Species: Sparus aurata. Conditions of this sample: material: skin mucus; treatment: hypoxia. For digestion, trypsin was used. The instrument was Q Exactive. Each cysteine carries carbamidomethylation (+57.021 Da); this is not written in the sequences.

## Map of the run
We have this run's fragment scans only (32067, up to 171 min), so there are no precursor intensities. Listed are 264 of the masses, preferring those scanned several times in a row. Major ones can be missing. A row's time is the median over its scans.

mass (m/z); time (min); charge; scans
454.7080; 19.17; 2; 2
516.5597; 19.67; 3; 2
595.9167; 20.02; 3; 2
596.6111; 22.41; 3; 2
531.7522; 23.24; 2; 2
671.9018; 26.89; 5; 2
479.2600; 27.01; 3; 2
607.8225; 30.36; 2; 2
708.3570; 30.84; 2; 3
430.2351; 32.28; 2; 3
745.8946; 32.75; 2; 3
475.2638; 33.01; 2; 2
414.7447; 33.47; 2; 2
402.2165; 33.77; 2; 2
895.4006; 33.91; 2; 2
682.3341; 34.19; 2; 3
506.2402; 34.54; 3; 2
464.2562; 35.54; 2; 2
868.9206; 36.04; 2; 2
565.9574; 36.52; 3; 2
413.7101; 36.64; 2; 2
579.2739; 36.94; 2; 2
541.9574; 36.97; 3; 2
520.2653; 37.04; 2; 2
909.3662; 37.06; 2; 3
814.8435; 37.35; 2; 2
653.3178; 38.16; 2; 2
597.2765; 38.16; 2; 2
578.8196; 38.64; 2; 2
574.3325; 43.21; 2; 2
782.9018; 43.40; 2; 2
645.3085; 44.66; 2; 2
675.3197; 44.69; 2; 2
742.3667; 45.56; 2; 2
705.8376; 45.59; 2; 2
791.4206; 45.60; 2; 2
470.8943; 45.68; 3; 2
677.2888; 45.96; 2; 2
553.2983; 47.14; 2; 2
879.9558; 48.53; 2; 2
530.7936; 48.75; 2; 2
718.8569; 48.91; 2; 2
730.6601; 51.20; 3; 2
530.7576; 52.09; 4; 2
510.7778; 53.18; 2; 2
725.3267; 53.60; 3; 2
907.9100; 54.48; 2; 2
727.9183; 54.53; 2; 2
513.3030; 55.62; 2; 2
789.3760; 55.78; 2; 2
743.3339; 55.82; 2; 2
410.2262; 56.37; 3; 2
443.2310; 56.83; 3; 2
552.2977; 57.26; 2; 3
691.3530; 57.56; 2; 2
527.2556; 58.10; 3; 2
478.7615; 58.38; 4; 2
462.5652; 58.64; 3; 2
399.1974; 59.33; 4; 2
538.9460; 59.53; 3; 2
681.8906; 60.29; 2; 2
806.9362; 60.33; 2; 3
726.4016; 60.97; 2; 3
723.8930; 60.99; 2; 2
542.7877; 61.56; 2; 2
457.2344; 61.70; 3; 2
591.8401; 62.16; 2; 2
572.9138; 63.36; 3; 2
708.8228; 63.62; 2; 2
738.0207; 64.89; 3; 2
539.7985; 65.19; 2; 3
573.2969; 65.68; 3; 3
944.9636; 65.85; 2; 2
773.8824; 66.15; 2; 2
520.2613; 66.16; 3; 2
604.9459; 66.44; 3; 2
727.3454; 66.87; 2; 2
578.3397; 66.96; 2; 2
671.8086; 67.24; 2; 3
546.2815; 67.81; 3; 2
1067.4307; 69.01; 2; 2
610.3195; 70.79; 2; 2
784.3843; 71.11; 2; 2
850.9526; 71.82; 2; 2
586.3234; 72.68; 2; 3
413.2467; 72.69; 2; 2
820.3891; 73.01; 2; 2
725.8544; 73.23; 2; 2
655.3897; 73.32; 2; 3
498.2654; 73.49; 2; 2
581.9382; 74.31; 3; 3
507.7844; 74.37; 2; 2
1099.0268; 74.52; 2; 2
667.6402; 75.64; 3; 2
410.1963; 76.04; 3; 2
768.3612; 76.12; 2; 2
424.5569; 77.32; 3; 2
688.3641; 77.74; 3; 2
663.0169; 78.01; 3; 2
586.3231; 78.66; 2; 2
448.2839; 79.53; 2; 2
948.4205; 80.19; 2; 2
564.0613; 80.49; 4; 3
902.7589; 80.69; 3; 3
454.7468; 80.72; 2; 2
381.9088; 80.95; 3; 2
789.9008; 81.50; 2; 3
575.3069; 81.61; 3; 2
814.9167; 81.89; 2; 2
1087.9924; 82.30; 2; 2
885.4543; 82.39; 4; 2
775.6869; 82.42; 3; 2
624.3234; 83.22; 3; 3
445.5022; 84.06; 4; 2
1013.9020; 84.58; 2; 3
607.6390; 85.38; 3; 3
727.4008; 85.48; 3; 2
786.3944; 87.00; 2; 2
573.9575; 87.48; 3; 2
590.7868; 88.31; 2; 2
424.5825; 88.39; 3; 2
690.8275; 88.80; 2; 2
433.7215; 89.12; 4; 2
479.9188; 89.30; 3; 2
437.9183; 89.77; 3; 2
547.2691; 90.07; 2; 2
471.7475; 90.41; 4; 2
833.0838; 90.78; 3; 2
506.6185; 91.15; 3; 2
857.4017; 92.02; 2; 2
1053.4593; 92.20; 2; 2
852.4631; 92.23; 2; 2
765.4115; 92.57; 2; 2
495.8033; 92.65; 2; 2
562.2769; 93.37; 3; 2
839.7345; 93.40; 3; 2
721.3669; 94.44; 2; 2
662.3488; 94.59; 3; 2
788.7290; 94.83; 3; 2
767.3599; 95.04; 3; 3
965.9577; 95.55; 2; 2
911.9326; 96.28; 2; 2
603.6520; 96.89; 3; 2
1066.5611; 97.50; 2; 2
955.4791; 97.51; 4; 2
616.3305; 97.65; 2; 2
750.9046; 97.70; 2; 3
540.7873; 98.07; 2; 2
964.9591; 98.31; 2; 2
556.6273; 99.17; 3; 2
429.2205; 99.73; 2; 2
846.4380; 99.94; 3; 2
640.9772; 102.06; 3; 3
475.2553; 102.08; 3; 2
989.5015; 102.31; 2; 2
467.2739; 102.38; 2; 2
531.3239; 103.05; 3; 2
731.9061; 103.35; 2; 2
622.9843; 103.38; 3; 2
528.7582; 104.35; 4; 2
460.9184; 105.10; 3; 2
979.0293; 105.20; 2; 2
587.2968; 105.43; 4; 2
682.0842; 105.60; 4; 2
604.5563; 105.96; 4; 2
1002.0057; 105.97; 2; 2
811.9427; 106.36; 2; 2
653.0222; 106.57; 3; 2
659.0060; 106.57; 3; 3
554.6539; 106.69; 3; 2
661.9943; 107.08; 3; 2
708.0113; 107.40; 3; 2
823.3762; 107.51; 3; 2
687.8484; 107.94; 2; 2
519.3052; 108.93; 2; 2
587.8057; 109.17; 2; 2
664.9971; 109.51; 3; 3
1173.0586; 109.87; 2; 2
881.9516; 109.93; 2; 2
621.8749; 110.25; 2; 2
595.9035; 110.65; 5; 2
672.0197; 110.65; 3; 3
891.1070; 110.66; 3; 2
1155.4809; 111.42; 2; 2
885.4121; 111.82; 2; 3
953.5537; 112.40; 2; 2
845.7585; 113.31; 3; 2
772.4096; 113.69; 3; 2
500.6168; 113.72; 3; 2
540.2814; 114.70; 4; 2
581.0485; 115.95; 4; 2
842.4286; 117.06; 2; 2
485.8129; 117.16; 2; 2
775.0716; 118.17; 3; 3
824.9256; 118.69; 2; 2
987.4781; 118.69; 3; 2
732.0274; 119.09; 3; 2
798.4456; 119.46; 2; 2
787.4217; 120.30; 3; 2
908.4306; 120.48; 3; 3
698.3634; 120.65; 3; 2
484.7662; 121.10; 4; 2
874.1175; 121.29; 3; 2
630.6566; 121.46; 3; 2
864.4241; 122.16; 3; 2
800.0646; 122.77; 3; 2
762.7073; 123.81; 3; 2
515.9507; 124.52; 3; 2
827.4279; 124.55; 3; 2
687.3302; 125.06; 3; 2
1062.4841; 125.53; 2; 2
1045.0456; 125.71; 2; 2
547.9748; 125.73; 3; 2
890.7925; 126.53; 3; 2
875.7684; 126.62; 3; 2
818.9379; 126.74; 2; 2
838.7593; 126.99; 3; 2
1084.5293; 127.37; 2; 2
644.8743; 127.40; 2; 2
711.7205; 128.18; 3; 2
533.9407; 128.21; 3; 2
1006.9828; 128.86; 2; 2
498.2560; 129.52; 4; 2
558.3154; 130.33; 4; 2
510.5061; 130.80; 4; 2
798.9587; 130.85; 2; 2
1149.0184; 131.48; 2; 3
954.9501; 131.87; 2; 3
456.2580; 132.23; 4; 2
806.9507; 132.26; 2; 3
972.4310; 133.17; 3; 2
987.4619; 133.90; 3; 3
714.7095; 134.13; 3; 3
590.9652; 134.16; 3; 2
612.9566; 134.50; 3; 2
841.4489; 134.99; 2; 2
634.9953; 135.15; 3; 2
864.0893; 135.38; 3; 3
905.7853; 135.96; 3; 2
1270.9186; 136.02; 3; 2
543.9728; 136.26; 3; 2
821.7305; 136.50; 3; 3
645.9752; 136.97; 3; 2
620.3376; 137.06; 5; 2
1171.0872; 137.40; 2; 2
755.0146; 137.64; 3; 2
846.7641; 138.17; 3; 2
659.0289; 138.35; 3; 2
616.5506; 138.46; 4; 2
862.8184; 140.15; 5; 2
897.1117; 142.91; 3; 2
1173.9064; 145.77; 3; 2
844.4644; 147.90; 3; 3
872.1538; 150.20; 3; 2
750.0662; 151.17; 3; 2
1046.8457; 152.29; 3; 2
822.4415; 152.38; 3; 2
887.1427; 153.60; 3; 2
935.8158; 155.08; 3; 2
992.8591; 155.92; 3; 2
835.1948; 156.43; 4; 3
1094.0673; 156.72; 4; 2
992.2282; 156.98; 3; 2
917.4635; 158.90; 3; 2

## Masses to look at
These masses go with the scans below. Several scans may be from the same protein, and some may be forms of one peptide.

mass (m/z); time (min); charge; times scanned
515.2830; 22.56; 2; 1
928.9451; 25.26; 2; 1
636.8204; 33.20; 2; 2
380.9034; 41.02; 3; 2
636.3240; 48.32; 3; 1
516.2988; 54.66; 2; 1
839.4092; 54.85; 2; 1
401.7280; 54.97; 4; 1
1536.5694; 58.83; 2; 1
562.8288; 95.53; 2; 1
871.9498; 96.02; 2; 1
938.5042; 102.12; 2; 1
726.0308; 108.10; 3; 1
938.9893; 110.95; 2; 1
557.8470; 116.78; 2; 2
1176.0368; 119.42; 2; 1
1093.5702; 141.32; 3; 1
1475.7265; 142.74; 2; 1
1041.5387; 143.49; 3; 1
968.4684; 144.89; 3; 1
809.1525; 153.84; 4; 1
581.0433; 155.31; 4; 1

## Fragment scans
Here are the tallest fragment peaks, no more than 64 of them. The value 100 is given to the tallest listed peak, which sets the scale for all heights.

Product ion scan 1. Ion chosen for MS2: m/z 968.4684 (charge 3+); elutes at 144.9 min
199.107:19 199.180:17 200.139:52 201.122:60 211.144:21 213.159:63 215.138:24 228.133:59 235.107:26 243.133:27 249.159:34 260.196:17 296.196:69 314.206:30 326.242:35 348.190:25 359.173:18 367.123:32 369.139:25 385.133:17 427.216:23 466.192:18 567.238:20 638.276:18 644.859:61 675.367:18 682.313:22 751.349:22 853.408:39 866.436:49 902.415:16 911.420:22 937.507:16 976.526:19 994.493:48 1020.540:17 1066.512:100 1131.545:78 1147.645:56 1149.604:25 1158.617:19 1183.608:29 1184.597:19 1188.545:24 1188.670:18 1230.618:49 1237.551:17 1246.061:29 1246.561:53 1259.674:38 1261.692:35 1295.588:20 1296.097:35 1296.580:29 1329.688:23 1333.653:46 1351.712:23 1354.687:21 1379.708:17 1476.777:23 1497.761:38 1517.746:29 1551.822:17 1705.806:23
Labelled peaks:
682.31: y5
866.44: y7 +AL
994.49: y8 +Q
1131.55: y9 +H
1230.62: y10 +V
1329.69: y11 +V
1517.75: y13 +GM
1705.81: y15 +GM
853.41: y15++
1066.51: y19++
1188.55: y21++ +DE
1246.06: y22++ +D
1295.59: y23++ +V
201.12: b2 +LS
314.21: b3 +I
902.42: y16-NH3++
1237.55: y22-NH3++
296.20: b3-H2O
427.22: internal PTLD
1246.56: y22++ M+1
1296.10: y23++ M+1
ID: LSIVDDEPTLDGMGMVVHQALTEYNR (confidence 99%)

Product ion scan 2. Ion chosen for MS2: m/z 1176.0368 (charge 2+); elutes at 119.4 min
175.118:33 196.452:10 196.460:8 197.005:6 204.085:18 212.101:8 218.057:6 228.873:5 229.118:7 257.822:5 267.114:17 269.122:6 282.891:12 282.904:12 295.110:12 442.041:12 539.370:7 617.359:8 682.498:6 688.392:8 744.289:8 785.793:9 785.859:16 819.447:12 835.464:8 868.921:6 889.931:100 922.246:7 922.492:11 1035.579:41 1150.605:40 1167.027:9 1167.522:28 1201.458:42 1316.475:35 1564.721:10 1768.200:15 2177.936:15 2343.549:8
Labelled peaks:
175.12: y1 +R
617.36: y5
688.39: y6 +A
835.46: y7 +F
922.49: y8 +S
1035.58: y9 +I
1150.61: y10 +D
889.93: y15++
295.11: b2 +YM
1201.46: b9
1316.48: b10 +D
267.11: a2
1167.03: precursor-H2O++
1167.52: precursor-NH3++
229.12: internal DI
ID: YMYDNRENDDISFATLVER (confidence 99%)

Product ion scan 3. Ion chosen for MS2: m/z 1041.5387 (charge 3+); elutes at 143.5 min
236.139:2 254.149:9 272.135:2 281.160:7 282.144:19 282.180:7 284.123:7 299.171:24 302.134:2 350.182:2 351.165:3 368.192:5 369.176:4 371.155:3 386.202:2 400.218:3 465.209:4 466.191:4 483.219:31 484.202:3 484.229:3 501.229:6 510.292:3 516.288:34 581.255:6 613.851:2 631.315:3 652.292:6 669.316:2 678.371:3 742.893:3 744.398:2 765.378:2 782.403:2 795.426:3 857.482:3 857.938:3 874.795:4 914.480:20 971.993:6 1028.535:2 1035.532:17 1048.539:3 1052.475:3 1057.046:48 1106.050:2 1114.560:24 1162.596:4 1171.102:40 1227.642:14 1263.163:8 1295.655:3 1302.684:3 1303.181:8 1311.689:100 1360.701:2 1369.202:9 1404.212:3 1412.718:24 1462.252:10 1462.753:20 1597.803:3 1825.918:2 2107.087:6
Labelled peaks:
516.29: y4
631.32: y5 +D
744.40: y6 +I
857.48: y7 +L
613.85: y10++ +RNV
678.37: y11++ +E
742.89: y12++ +E
857.94: y14++ +TE
914.48: y15++ +L
971.99: y16++ +D
1028.54: y17++ +L
1057.05: y18++ +G
1114.56: y19++ +D
1171.10: y20++ +L
1227.64: y21++ +I
1263.16: y22++ +A
1311.69: y23++ +P
1369.20: y24++ +D
1412.72: y25++ +S
1462.25: y26++ +V
299.17: b3 +QAV
386.20: b4 +S
501.23: b5 +D
669.32: b7 +PA
782.40: b8 +I
1295.66: b13
272.14: y2-NH3
1048.54: y18-NH3++
1106.05: y19-NH3++
1302.68: y23-H2O++
1303.18: y23-NH3++
1404.21: y25-NH3++
281.16: b3-H2O
282.14: b3-NH3
368.19: b4-H2O
369.18: b4-NH3
483.22: b5-H2O
484.20: b5-NH3
581.26: b6-NH3
652.29: b7-NH3
765.38: b8-NH3
1035.53: precursor-H2O+++
282.18: internal PAI
284.12: internal DPA
302.13: internal VSD
371.16: internal SDPA
510.29: internal PAILD
1462.75: y26++ M+1
ID: QAVSDPAILDGLDLTEEERNVLIDNINR (confidence 99%)

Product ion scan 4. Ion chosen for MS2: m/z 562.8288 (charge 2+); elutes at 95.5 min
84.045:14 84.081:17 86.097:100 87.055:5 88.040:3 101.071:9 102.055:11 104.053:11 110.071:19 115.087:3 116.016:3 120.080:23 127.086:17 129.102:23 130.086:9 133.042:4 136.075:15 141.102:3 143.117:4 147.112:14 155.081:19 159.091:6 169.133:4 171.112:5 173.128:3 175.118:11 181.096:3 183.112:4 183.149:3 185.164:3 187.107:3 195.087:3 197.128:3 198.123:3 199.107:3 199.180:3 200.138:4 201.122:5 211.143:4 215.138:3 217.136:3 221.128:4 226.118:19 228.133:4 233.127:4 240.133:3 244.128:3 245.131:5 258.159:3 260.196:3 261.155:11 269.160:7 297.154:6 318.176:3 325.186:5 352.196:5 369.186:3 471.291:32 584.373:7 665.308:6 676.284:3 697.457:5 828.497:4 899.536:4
Labelled peaks:
147.11: y1 +K
261.16: y2 +N
471.29: y4 +PL
584.37: y5 +L
697.46: y6 +L
828.50: y7 +M
899.54: y8 +A
155.08: b2 +GP
226.12: b3 +A
297.15: b4 +A
129.10: y1-H2O
130.09: y1-NH3
244.13: y2-NH3
127.09: a2
198.12: a3
269.16: a4
183.15: internal LP-CO
200.14: internal LN-CO
211.14: internal LP
217.14: internal ML-CO
228.13: internal LN
240.13: internal PAA
245.13: internal ML
325.19: internal PLN
84.08: K-NH3 immonium
86.10: L/I immonium
87.06: N immonium
104.05: M immonium
ID: GPAAMLLPLNK (confidence 99%)

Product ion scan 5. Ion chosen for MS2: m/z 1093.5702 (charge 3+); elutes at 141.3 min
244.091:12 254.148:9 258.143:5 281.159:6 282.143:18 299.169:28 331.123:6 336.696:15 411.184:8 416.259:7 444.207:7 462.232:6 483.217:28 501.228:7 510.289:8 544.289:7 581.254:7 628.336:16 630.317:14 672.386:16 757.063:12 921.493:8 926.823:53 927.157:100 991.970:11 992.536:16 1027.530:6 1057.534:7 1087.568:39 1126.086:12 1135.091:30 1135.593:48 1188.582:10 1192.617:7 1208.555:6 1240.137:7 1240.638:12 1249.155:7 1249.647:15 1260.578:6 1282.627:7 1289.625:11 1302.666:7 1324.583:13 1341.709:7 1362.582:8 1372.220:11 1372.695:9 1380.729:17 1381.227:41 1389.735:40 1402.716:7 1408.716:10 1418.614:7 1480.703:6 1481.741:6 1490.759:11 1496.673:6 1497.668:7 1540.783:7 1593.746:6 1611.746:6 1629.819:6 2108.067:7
Compared with scan 3, this peptide measures about 156.09 Da heavier. Shared peaks include that scan's b3 and b5. Shifted by that mass, divided by the ion's charge: that scan's y4 to 672.39 (y5 here), y15++ to 992.54 (y16++ here), y18++ to 1135.09 (y19++ here), y19++ to 1192.62 (y20++ here), y20++ to 1249.16 (y21++ here).
Labelled peaks:
672.39: y5
336.70: y5++
992.54: y16++
1135.09: y19++ +GLD
1192.62: y20++ +D
1249.16: y21++ +L
1389.74: y24++ +PAI
1490.76: y26++ +SD
299.17: b3 +QAV
501.23: b5 +SD
1408.72: b14
1126.09: y19-H2O++
1240.14: y21-H2O++
1240.64: y21-NH3++
1380.73: y24-H2O++
1381.23: y24-NH3++
1481.74: y26-H2O++
281.16: b3-H2O
282.14: b3-NH3
483.22: b5-H2O
581.25: b6-NH3
1087.57: precursor-H2O+++
258.14: internal AVS
510.29: internal PAILD
1135.59: y19++ M+1
1249.65: y21++ M+1
ID: QAVSDPAILDGLDLTEEERNVLIDNINRR (confidence 90%)

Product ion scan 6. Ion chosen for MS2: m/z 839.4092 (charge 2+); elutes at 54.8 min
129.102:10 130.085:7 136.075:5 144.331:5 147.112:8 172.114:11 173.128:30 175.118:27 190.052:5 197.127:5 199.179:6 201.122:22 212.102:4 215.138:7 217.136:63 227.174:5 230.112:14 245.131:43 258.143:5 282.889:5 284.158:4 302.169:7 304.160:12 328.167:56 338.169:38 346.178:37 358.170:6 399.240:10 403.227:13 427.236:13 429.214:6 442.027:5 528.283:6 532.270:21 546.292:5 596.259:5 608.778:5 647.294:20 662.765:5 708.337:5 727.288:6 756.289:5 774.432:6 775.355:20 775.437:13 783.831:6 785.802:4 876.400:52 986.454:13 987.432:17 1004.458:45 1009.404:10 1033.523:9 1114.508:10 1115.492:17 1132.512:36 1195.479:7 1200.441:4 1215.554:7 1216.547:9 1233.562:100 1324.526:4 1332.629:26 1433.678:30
Labelled peaks:
175.12: y1 +R
304.16: y2 +E
403.23: y3 +V
532.27: y4 +E
647.29: y5 +D
775.36: y6 +Q
876.40: y7 +T
1004.46: y8 +Q
1132.51: y9 +Q
1233.56: y10 +T
1332.63: y11 +V
1433.68: y12 +T
245.13: b2 +ML
346.18: b3 +T
546.29: b5 +VT
986.45: y8-H2O
987.43: y8-NH3
1114.51: y9-H2O
1115.49: y9-NH3
1215.55: y10-H2O
1216.55: y10-NH3
608.78: y10-NH3++
708.34: y12-H2O++
328.17: b3-H2O
427.24: b4-H2O
528.28: b5-H2O
217.14: a2
173.13: internal TV-CO
197.13: internal LT-H2O
201.12: internal TV
212.10: internal TQ-H2O
215.14: internal LT
230.11: internal TQ
284.16: internal TVT-H2O
302.17: internal TVT
358.17: internal TQQ
ID: MLTVTQQTQDEVER (confidence 99%)

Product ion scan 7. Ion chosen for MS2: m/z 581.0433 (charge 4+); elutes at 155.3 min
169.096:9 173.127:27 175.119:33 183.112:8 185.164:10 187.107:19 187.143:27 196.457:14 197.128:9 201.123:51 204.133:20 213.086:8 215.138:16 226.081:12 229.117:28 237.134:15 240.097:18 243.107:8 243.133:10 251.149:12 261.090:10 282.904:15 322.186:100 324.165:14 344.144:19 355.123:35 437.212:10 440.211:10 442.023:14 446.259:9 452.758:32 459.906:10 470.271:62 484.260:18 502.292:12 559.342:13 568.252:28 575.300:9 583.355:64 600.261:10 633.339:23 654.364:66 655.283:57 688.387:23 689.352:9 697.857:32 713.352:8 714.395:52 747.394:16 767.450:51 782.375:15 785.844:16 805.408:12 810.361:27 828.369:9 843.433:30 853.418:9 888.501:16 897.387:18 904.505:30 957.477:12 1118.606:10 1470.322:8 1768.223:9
Labelled peaks:
175.12: y1 +R
484.26: y4 +AHT
654.36: y6 +GI
767.45: y7 +L
904.51: y8 +H
452.76: y8++
502.29: y9++ +V
1118.61: y10 +D
633.34: y11++ +F
697.86: y12++ +E
747.39: y13++ +V
600.26: b5
828.37: b7 +LD
689.35: y12-NH3++
240.10: b2-NH3
355.12: b3-NH3
810.36: b7-H2O
322.19: internal IAH
344.14: internal DLD
ID: QQDLDLDVEFDVHLGIAHTR (confidence 99%)

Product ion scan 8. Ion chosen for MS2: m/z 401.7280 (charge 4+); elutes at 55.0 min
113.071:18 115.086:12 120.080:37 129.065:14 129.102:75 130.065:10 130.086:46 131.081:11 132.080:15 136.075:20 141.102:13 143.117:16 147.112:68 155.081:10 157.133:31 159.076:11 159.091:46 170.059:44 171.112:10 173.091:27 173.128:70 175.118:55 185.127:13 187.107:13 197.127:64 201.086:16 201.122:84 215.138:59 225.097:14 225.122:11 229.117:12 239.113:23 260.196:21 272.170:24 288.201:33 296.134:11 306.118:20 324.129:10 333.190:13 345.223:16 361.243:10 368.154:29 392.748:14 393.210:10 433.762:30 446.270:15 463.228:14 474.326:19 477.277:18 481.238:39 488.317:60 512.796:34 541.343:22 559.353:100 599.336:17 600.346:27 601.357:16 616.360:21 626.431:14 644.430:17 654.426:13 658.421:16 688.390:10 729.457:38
Labelled peaks:
147.11: y1 +K
658.42: y5
729.46: y6 +A
433.76: y7++ +H
477.28: y8++ +S
512.80: y9++ +A
239.11: b2 +HT
368.15: b3 +E
481.24: b4 +L
129.10: y1-H2O
130.09: y1-NH3
463.23: b4-H2O
296.13: internal ASH
ID: HTELVASHAELLRK (confidence 98%)

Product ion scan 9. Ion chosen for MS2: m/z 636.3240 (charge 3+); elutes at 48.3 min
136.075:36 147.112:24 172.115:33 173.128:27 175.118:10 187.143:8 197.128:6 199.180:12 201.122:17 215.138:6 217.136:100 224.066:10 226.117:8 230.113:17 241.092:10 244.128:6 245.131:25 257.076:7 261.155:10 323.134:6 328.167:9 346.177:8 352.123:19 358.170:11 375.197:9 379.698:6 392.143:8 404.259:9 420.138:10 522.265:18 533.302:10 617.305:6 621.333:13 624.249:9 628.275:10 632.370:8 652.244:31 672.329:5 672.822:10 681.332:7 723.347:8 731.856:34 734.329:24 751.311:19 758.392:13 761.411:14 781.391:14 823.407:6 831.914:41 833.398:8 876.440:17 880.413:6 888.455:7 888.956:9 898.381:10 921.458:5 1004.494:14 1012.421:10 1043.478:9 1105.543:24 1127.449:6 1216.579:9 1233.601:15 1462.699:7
Against scan 6, this peptide measures about 229.15 Da heavier. Recurring here: that scan's b2 and b3. Shifted by that mass: that scan's y1 to 404.26 (y3 here), y2 to 533.30 (y4 here), y3 to 632.37 (y5 here), y4 to 761.41 (y6 here), y5 to 876.44 (y7 here).
Labelled peaks:
147.11: y1 +K
404.26: y3 +RT
533.30: y4 +E
632.37: y5 +V
761.41: y6 +E
876.44: y7 +D
1004.49: y8 +Q
1105.54: y9 +T
1233.60: y10 +Q
617.31: y10++
681.33: y11++ +Q
1462.70: y12 +T
731.86: y12++
781.39: y13++ +V
831.91: y14++ +T
888.46: y15++ +L
245.13: b2 +ML
346.18: b3 +T
1216.58: y10-NH3
672.33: y11-H2O++
672.82: y11-NH3++
723.35: y12-NH3++
823.41: y14-NH3++
328.17: b3-H2O
217.14: a2
173.13: internal TV-CO
187.14: internal LT-CO
197.13: internal LT-H2O
201.12: internal TV
215.14: internal LT
230.11: internal TQ
358.17: internal TQQ
888.96: y15++ M+1
ID: MLTVTQQTQDEVERTK (confidence 99%)

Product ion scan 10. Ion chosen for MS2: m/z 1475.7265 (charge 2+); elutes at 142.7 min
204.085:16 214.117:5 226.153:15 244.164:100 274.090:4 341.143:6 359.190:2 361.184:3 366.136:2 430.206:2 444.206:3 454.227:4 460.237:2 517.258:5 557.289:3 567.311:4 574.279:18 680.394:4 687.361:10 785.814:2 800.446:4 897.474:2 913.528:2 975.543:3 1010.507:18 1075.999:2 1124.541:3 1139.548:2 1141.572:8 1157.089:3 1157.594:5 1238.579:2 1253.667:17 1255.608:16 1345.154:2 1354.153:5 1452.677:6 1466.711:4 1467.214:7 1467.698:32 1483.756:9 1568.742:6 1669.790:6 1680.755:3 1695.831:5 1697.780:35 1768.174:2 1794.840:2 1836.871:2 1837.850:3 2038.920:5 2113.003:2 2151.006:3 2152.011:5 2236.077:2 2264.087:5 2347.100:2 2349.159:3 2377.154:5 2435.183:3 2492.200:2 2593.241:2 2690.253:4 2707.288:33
Labelled peaks:
244.16: y2 +PK
359.19: y3 +D
460.24: y4 +T
517.26: y5 +G
574.28: y6 +G
687.36: y7 +L
800.45: y8 +L
913.53: y9 +L
1253.67: y13
1483.76: y15 +TE
1695.83: y17 +PD
214.12: b2 +NV
361.18: b3 +F
1141.57: b9
1255.61: b10 +N
1467.70: b12 +PD
1568.74: b13 +T
1697.78: b14 +E
1794.84: b15 +P
2151.01: b19
1076.00: b19++
2264.09: b20 +L
2377.15: b21 +L
2707.29: b25
1354.15: b25++
226.15: y2-H2O
430.21: b4-H2O
1124.54: b9-NH3
1238.58: b10-NH3
1680.76: b14-NH3
2690.25: b25-NH3
1669.79: a14
2236.08: a20
2349.16: a21
1466.71: precursor-H2O++
1467.21: precursor-NH3++
341.14: internal EPGG
454.23: internal PGGEL
567.31: internal PGGELL
2152.01: b19 M+1
ID: NVFSFYLNRNPDTEPGGELLLGGTDPK (confidence 98%)

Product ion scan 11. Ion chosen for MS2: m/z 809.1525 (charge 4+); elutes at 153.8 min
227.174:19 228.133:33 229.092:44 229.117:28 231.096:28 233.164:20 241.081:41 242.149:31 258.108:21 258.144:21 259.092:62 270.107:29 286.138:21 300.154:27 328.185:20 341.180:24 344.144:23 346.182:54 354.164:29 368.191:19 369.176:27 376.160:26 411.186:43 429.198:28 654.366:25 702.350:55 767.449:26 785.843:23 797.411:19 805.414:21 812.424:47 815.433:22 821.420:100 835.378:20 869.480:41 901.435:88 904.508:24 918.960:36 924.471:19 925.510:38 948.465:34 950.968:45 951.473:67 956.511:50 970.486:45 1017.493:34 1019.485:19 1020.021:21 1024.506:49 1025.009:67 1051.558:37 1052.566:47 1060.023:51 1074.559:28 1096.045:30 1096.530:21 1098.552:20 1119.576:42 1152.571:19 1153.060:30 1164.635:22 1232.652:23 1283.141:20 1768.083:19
Labelled peaks:
346.18: y3 +GNR
702.35: y6 +IQD
815.43: y7 +I
1051.56: y9 +VH
1164.64: y10 +I
821.42: y14++
901.44: y15++ +C
950.97: y16++ +V
1024.51: y17++ +F
1060.02: y18++ +A
1153.06: y20++ +DA
259.09: b2 +EE
429.20: b4 +LG
812.42: y14-H2O++
241.08: b2-H2O
354.16: b3-H2O
411.19: b4-H2O
231.10: a2
227.17: internal II
242.15: internal IQ
258.11: internal DAA
258.14: internal GTV
286.14: internal VDA
300.15: internal ELG
951.47: y16++ M+1
1025.01: y17++ M+1
1052.57: y9 M+1
ID: EELGIEGTVDAAFVCPNEHIVHIIQDGNR isolated at M+1 (confidence 90%)

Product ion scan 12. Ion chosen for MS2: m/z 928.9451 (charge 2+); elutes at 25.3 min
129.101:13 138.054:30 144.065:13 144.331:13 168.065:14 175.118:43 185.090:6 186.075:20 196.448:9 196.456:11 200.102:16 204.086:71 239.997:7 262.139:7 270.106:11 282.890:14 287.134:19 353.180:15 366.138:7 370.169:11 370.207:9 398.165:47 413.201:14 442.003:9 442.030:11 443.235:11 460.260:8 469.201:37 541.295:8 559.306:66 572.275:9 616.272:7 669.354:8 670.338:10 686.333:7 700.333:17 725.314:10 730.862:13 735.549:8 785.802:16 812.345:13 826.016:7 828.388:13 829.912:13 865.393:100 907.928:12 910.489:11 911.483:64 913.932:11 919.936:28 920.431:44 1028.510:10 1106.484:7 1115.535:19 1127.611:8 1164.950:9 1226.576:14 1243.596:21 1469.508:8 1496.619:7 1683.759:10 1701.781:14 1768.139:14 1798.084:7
Labelled peaks:
175.12: y1 +R
460.26: y3 +RE
829.91: y14++
270.11: b3 +(-17.03)-QSA
398.17: b4 +Q
469.20: b5 +A
725.31: b7 +QQ
812.35: b8 +S
287.13: y2-NH3
443.24: y3-NH3
572.28: y4-NH3
700.33: y5-NH3
828.39: y6-NH3
1028.51: y8-NH3
1115.54: y9-NH3
1243.60: y10-NH3
686.33: y11-NH3++
370.17: a4
919.94: precursor-H2O++
920.43: precursor-NH3++
370.21: internal LQQ
ID: (-17.03)-QSAQAQQSSLQQERER (confidence 99%)

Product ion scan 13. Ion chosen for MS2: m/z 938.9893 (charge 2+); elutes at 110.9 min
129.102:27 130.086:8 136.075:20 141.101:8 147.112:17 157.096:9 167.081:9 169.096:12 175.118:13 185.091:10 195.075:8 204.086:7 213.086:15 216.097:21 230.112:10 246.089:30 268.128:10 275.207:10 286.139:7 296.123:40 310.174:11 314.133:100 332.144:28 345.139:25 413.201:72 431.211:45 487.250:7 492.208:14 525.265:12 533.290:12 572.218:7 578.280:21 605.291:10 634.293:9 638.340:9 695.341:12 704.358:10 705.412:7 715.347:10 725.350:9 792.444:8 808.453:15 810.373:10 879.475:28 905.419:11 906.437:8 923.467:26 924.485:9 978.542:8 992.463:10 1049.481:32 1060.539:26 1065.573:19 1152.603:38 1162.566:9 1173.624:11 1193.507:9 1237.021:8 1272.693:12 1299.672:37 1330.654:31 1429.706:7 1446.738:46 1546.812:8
Labelled peaks:
147.11: y1 +K
310.17: y2 +Y
525.27: y4 +TN
808.45: y7 +GII
1060.54: y9 +HN(+0.98)
1173.62: y10 +I
1272.69: y11 +V
216.10: b2 +TN
345.14: b3 +E
492.21: b4 +F
605.29: b5 +I
704.36: b6 +V
129.10: y1-H2O
130.09: y1-NH3
286.14: internal N(+0.98)GI
136.08: Y immonium
ID: TNEFIVIHN(+0.98)GIITNYK (confidence 99%)

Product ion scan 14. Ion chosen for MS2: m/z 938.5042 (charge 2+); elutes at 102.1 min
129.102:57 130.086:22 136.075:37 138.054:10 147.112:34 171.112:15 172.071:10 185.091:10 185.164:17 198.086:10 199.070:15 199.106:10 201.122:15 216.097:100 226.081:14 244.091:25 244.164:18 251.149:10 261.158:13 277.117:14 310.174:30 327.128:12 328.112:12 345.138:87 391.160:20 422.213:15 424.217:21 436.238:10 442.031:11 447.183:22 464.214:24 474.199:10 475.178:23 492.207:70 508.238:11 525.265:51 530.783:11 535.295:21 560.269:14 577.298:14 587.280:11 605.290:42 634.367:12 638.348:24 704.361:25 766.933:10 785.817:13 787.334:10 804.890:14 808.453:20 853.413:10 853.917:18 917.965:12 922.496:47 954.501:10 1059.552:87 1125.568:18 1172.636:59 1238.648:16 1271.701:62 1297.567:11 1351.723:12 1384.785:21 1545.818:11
Against scan 13, the neutral mass is about 0.97 Da lighter. Shared peaks include that scan's b3, b4, b5, b6, y1, y2, y4 and y7. Moved by the same mass: that scan's y9 to 1059.55, y10 to 1172.64, y11 to 1271.70.
Labelled peaks:
147.11: y1 +K
310.17: y2 +Y
424.22: y3 +N
525.27: y4 +T
638.35: y5 +I
808.45: y7 +GI
922.50: y8 +N
1059.55: y9 +H
1172.64: y10 +I
1271.70: y11 +V
1384.79: y12 +I
216.10: b2 +TN
345.14: b3 +E
492.21: b4 +F
605.29: b5 +I
704.36: b6 +V
954.50: b8 +IH
1125.57: b10 +NG
1238.65: b11 +I
1351.72: b12 +I
129.10: y1-H2O
130.09: y1-NH3
508.24: y4-NH3
198.09: b2-H2O
199.07: b2-NH3
327.13: b3-H2O
328.11: b3-NH3
474.20: b4-H2O
475.18: b4-NH3
587.28: b5-H2O
464.21: a4
577.30: a5
171.11: internal GI
172.07: internal NG
226.08: internal NE-H2O
244.09: internal NE
251.15: internal IH
261.16: internal FI
277.12: internal EF
391.16: internal NEF
422.21: internal IHNG
136.08: Y immonium
ID: TNEFIVIHNGIITNYK (confidence 99%)

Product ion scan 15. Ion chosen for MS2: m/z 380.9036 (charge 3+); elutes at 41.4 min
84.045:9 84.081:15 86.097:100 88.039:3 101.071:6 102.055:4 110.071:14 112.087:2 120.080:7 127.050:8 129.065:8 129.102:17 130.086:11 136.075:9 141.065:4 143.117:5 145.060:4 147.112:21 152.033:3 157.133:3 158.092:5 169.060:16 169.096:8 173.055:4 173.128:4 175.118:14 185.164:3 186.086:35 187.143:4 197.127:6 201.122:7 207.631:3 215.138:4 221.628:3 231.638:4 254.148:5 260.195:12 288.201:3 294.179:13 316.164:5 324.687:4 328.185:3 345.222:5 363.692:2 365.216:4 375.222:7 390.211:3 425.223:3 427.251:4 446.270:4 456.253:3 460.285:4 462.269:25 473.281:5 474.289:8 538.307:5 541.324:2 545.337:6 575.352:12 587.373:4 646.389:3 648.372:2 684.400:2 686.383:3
Labelled peaks:
175.12: y1 +R
288.20: y2 +L
345.22: y3 +G
473.28: y4 +Q
221.63: b3++ +RRE
427.25: b7++
158.09: y1-NH3
456.25: y4-NH3
425.22: b3-NH3
538.31: b4-NH3
375.22: precursor-NH3+++
84.05: E-H2O immonium
86.10: L/I immonium
101.07: Q immonium
102.06: E immonium
112.09: R-NH3 immonium
ID: RREIIQGLR (confidence 99%)

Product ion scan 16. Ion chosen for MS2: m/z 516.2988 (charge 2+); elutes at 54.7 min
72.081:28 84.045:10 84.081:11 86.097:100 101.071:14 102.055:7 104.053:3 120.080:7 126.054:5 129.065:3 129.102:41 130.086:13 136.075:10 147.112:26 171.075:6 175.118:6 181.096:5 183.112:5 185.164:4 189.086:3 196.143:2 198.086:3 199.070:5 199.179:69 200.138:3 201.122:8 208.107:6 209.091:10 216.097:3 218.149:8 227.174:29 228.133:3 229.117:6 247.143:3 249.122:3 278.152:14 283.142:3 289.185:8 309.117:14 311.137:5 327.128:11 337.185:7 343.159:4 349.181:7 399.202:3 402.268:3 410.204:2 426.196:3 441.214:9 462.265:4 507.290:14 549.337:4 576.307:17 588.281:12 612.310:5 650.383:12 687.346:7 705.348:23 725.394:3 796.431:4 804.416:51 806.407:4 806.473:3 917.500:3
Labelled peaks:
147.11: y1 +K
218.15: y2 +A
289.19: y3 +A
402.27: y4 +I
549.34: y5 +F
650.38: y6 +T
806.47: y8 +GV
283.14: b3 +QPG
129.10: y1-H2O
130.09: y1-NH3
200.14: y2-H2O
201.12: y2-NH3
208.11: b2-H2O
209.09: b2-NH3
612.31: b6-H2O
725.39: b7-H2O
796.43: b8-H2O
101.07: a1
507.29: precursor-H2O++
72.08: V immonium
84.05: Q-NH3 immonium
84.08: K-NH3 immonium
86.10: L/I immonium
120.08: F immonium
ID: QPGVTFIAAK (confidence 99%)

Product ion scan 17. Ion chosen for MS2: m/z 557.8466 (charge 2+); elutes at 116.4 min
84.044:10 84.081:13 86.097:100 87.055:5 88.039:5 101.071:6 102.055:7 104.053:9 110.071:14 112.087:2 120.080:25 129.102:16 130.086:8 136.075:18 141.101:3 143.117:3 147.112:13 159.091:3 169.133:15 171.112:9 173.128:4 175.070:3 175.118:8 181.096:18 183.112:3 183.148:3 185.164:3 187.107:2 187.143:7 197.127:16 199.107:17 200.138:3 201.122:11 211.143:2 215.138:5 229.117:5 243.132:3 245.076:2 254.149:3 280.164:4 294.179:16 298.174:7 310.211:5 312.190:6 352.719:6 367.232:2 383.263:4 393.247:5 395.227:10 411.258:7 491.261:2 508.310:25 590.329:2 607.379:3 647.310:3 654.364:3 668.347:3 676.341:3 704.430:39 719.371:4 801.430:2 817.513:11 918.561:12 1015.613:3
Labelled peaks:
147.11: y1 +K
294.18: y2 +F
395.23: y3 +T
704.43: y6 +PVI
352.72: y6++
817.51: y7 +L
918.56: y8 +T
1015.61: y9 +P
197.13: b2 +VP
298.17: b3 +T
411.26: b4 +L
508.31: b5 +P
607.38: b6 +V
129.10: y1-H2O
130.09: y1-NH3
280.16: b3-H2O
393.25: b4-H2O
169.13: a2
383.26: a4
171.11: internal PT-CO
181.10: internal PT-H2O
183.15: internal LP-CO
187.14: internal TL-CO
199.11: internal PT
211.14: internal LP
215.14: internal TL
310.21: internal LPV
312.19: internal PTL
84.08: K-NH3 immonium
86.10: L/I immonium
120.08: F immonium
ID: VPTLPVITFK (confidence 99%)

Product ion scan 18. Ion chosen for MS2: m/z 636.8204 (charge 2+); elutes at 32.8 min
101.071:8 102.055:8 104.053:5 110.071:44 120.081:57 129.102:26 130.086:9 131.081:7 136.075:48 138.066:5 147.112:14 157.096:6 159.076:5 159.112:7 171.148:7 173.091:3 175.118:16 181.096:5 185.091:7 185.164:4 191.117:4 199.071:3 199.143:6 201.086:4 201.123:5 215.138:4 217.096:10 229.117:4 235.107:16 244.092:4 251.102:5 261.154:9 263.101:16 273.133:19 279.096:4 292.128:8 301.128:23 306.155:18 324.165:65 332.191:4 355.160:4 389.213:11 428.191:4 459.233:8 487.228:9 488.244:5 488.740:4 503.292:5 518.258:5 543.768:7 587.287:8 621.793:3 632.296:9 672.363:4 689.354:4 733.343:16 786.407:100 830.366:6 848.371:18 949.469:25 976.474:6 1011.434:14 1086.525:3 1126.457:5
Labelled peaks:
175.12: y1 +R
503.29: y5
689.35: y7 +GE
786.41: y8 +P
949.47: y9 +Y
1086.53: y10 +H
543.77: y10++
324.17: b3 +SVH
487.23: b4 +Y
306.16: b3-H2O
159.11: a2
459.23: a4
129.10: internal VG-CO
131.08: internal GT-CO
157.10: internal VG
159.08: internal GT
173.09: internal EA-CO
201.09: internal EA
273.13: internal HY-CO
301.13: internal HY
355.16: internal PGEA
102.06: E immonium
110.07: H immonium
136.08: Y immonium
ID: SVHYPGEAVGTR (confidence 99%)

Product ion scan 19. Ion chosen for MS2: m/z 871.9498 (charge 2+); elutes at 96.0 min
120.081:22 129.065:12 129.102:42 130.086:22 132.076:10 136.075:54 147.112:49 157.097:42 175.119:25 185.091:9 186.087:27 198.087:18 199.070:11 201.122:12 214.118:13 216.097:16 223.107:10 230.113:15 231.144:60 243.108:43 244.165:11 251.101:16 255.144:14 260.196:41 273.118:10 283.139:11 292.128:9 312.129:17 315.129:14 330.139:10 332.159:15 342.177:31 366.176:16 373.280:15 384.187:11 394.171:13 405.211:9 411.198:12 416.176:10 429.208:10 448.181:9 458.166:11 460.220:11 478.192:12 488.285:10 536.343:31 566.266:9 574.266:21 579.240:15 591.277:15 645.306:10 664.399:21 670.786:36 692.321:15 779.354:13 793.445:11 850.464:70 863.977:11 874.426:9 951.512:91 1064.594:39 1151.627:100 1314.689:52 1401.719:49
Labelled peaks:
147.11: y1 +K
260.20: y2 +L
373.28: y3 +I
536.34: y4 +Y
664.40: y5 +Q
793.45: y6 +E
850.46: y7 +G
951.51: y8 +T
1064.59: y9 +L
1151.63: y10 +S
1314.69: y11 +Y
1401.72: y12 +S
157.10: b2 +VG
214.12: b3 +G
342.18: b4 +Q
429.21: b5 +S
130.09: y1-NH3
411.20: b5-H2O
129.10: a2
186.09: internal GQ
198.09: internal QS-H2O
201.12: internal SL
216.10: internal QS
223.11: internal SY-CO
243.11: internal GGQ
251.10: internal SY
273.12: internal GQS
292.13: internal QY
315.13: internal GEQ
330.14: internal GGQS
405.21: internal QYI
416.18: internal TGEQ
478.19: internal GEQY
136.08: Y immonium
ID: VGGQSYSLTGEQYILK (confidence 99%)

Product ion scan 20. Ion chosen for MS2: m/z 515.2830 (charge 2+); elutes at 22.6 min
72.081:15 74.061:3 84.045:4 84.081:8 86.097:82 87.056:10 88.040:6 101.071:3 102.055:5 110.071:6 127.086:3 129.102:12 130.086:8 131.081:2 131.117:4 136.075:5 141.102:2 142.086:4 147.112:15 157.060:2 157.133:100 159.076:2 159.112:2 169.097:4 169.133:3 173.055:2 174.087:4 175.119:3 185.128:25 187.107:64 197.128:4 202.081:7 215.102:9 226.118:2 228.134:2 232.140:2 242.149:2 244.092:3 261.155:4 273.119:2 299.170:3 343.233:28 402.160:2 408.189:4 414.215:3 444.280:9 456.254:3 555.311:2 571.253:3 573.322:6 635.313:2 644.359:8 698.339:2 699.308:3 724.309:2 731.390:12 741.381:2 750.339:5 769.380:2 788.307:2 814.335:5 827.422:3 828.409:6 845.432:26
Labelled peaks:
147.11: y1 +K
343.23: y3 +PV
444.28: y4 +T
573.32: y5 +E
644.36: y6 +A
731.39: y7 +S
845.43: y8 +N
185.13: b2 +AI
299.17: b3 +N
129.10: y1-H2O
130.09: y1-NH3
555.31: y5-H2O
827.42: y8-H2O
828.41: y8-NH3
414.22: y8-H2O++
157.13: a2
131.08: internal SA-CO
159.08: internal SA
169.13: internal PV-CO
174.09: internal NS-CO
197.13: internal PV
202.08: internal NS
228.13: internal IN
273.12: internal NSA
402.16: internal NSAE
72.08: V immonium
74.06: T immonium
84.05: E-H2O immonium
84.08: K-NH3 immonium
86.10: L/I immonium
87.06: N immonium
102.06: E immonium
ID: AINSAETPVK (confidence 99%)

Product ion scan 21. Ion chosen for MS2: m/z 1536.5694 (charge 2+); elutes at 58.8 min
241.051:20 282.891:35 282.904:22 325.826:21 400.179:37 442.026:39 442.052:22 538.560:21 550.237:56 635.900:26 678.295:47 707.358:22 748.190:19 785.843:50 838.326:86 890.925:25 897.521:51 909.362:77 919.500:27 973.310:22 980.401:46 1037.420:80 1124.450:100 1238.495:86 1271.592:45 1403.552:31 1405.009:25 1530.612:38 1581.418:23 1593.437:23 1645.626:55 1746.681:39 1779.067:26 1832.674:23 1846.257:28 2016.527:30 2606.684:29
Labelled peaks:
550.24: y4
678.30: y5 +Q
838.33: y6 +C
909.36: y7 +A
980.40: y8 +A
1037.42: y9 +G
1124.45: y10 +S
1238.50: y11 +N
1530.61: y13 +EY
1645.63: y14 +D
1746.68: y15 +T
400.18: b4
ID: INDGICDCCDTTDEYNSGAACQNTCR isolated at M+2 (confidence 85%) or IN(+0.98)DGICDCCDTTDEYNSGAACQNTCR isolated at M+1 (confidence 5%)

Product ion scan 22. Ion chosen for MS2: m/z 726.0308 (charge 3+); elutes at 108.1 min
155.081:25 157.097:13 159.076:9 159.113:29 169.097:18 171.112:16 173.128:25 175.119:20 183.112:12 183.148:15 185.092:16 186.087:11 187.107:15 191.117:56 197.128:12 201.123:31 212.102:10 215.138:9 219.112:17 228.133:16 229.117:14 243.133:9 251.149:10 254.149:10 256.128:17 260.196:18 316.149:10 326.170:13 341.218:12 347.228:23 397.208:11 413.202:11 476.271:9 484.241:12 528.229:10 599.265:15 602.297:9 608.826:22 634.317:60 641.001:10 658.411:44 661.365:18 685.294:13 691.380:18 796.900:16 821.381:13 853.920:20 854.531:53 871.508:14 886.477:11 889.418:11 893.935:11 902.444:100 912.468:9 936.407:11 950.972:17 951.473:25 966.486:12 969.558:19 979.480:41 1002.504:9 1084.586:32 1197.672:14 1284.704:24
Labelled peaks:
260.20: y2 +LK
347.23: y3 +S
476.27: y4 +E
608.83: y10++
796.90: y14++
853.92: y15++ +N
902.44: y16++ +P
950.97: y17++ +P
634.32: y17+++
979.48: y18++ +G
219.11: b2 +AF
893.94: y16-NH3++
191.12: a2
951.47: y17++ M+1
ID: AFGPPNGGFDDRDLQIESLK (confidence 90%)

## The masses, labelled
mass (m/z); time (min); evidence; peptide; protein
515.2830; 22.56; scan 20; AINSAETPVK; HIP1R
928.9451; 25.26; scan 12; (-17.03)-QSAQAQQSSLQQERER; HIP1R
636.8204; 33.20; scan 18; SVHYPGEAVGTR; GFPT1
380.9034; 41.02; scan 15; RREIIQGLR; GFPT1
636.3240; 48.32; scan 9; MLTVTQQTQDEVERTK; HIP1R
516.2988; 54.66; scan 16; QPGVTFIAAK; CTSDb
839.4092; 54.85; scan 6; MLTVTQQTQDEVER; HIP1R
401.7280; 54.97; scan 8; HTELVASHAELLRK; HIP1R
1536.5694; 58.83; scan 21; INDGICDCCDTTDEYNSGAACQNTCR isolated at M+2; PRKCSH
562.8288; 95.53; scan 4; GPAAMLLPLNK; NBEAL2
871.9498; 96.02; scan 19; VGGQSYSLTGEQYILK; CTSDb
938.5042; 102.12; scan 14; TNEFIVIHNGIITNYK; GFPT1
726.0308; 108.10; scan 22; AFGPPNGGFDDRDLQIESLK; HIP1R
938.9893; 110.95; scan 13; TNEFIVIHN(+0.98)GIITNYK; GFPT1
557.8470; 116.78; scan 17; VPTLPVITFK; CTSDb
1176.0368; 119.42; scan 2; YMYDNRENDDISFATLVER; GFPT1
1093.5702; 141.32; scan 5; QAVSDPAILDGLDLTEEERNVLIDNINRR; EIF2S1
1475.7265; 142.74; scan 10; NVFSFYLNRNPDTEPGGELLLGGTDPK; CTSDb
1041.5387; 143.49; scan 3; QAVSDPAILDGLDLTEEERNVLIDNINR; EIF2S1
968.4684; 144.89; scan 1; LSIVDDEPTLDGMGMVVHQALTEYNR; ARMH3
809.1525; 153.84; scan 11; EELGIEGTVDAAFVCPNEHIVHIIQDGNR isolated at M+1; hpxb
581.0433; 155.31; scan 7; QQDLDLDVEFDVHLGIAHTR; GFPT1

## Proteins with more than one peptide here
- Scans 2, 7, 13, 14, 15 and 18: 5 peptides of glutamine--fructose-6-phosphate transaminase (isomerizing) (GFPT1, A0A671UJ77). These scans cover residues 76-95, 115-130, 158-176, 191-202 and 504-512 of its 682 residues.
- Scans 3 and 5: 2 peptides of Eukaryotic translation initiation factor 2 subunit 1 (EIF2S1, A0A671U9T7). These scans cover residues 155-183 of its 315 residues.
- Scans 6, 8, 9, 12, 20 and 22: 6 peptides of Huntingtin-interacting protein 1-related protein (HIP1R, A0A671UVC0). These scans cover residues 38-47, 343-362, 456-469, 476-491 and 586-601 of its 1069 residues.
- Scans 10, 16, 17 and 19: 4 peptides of Cathepsin D (CTSDb, A0A024CHZ8). These scans cover residues 171-180, 213-239 and 318-343 of its 396 residues.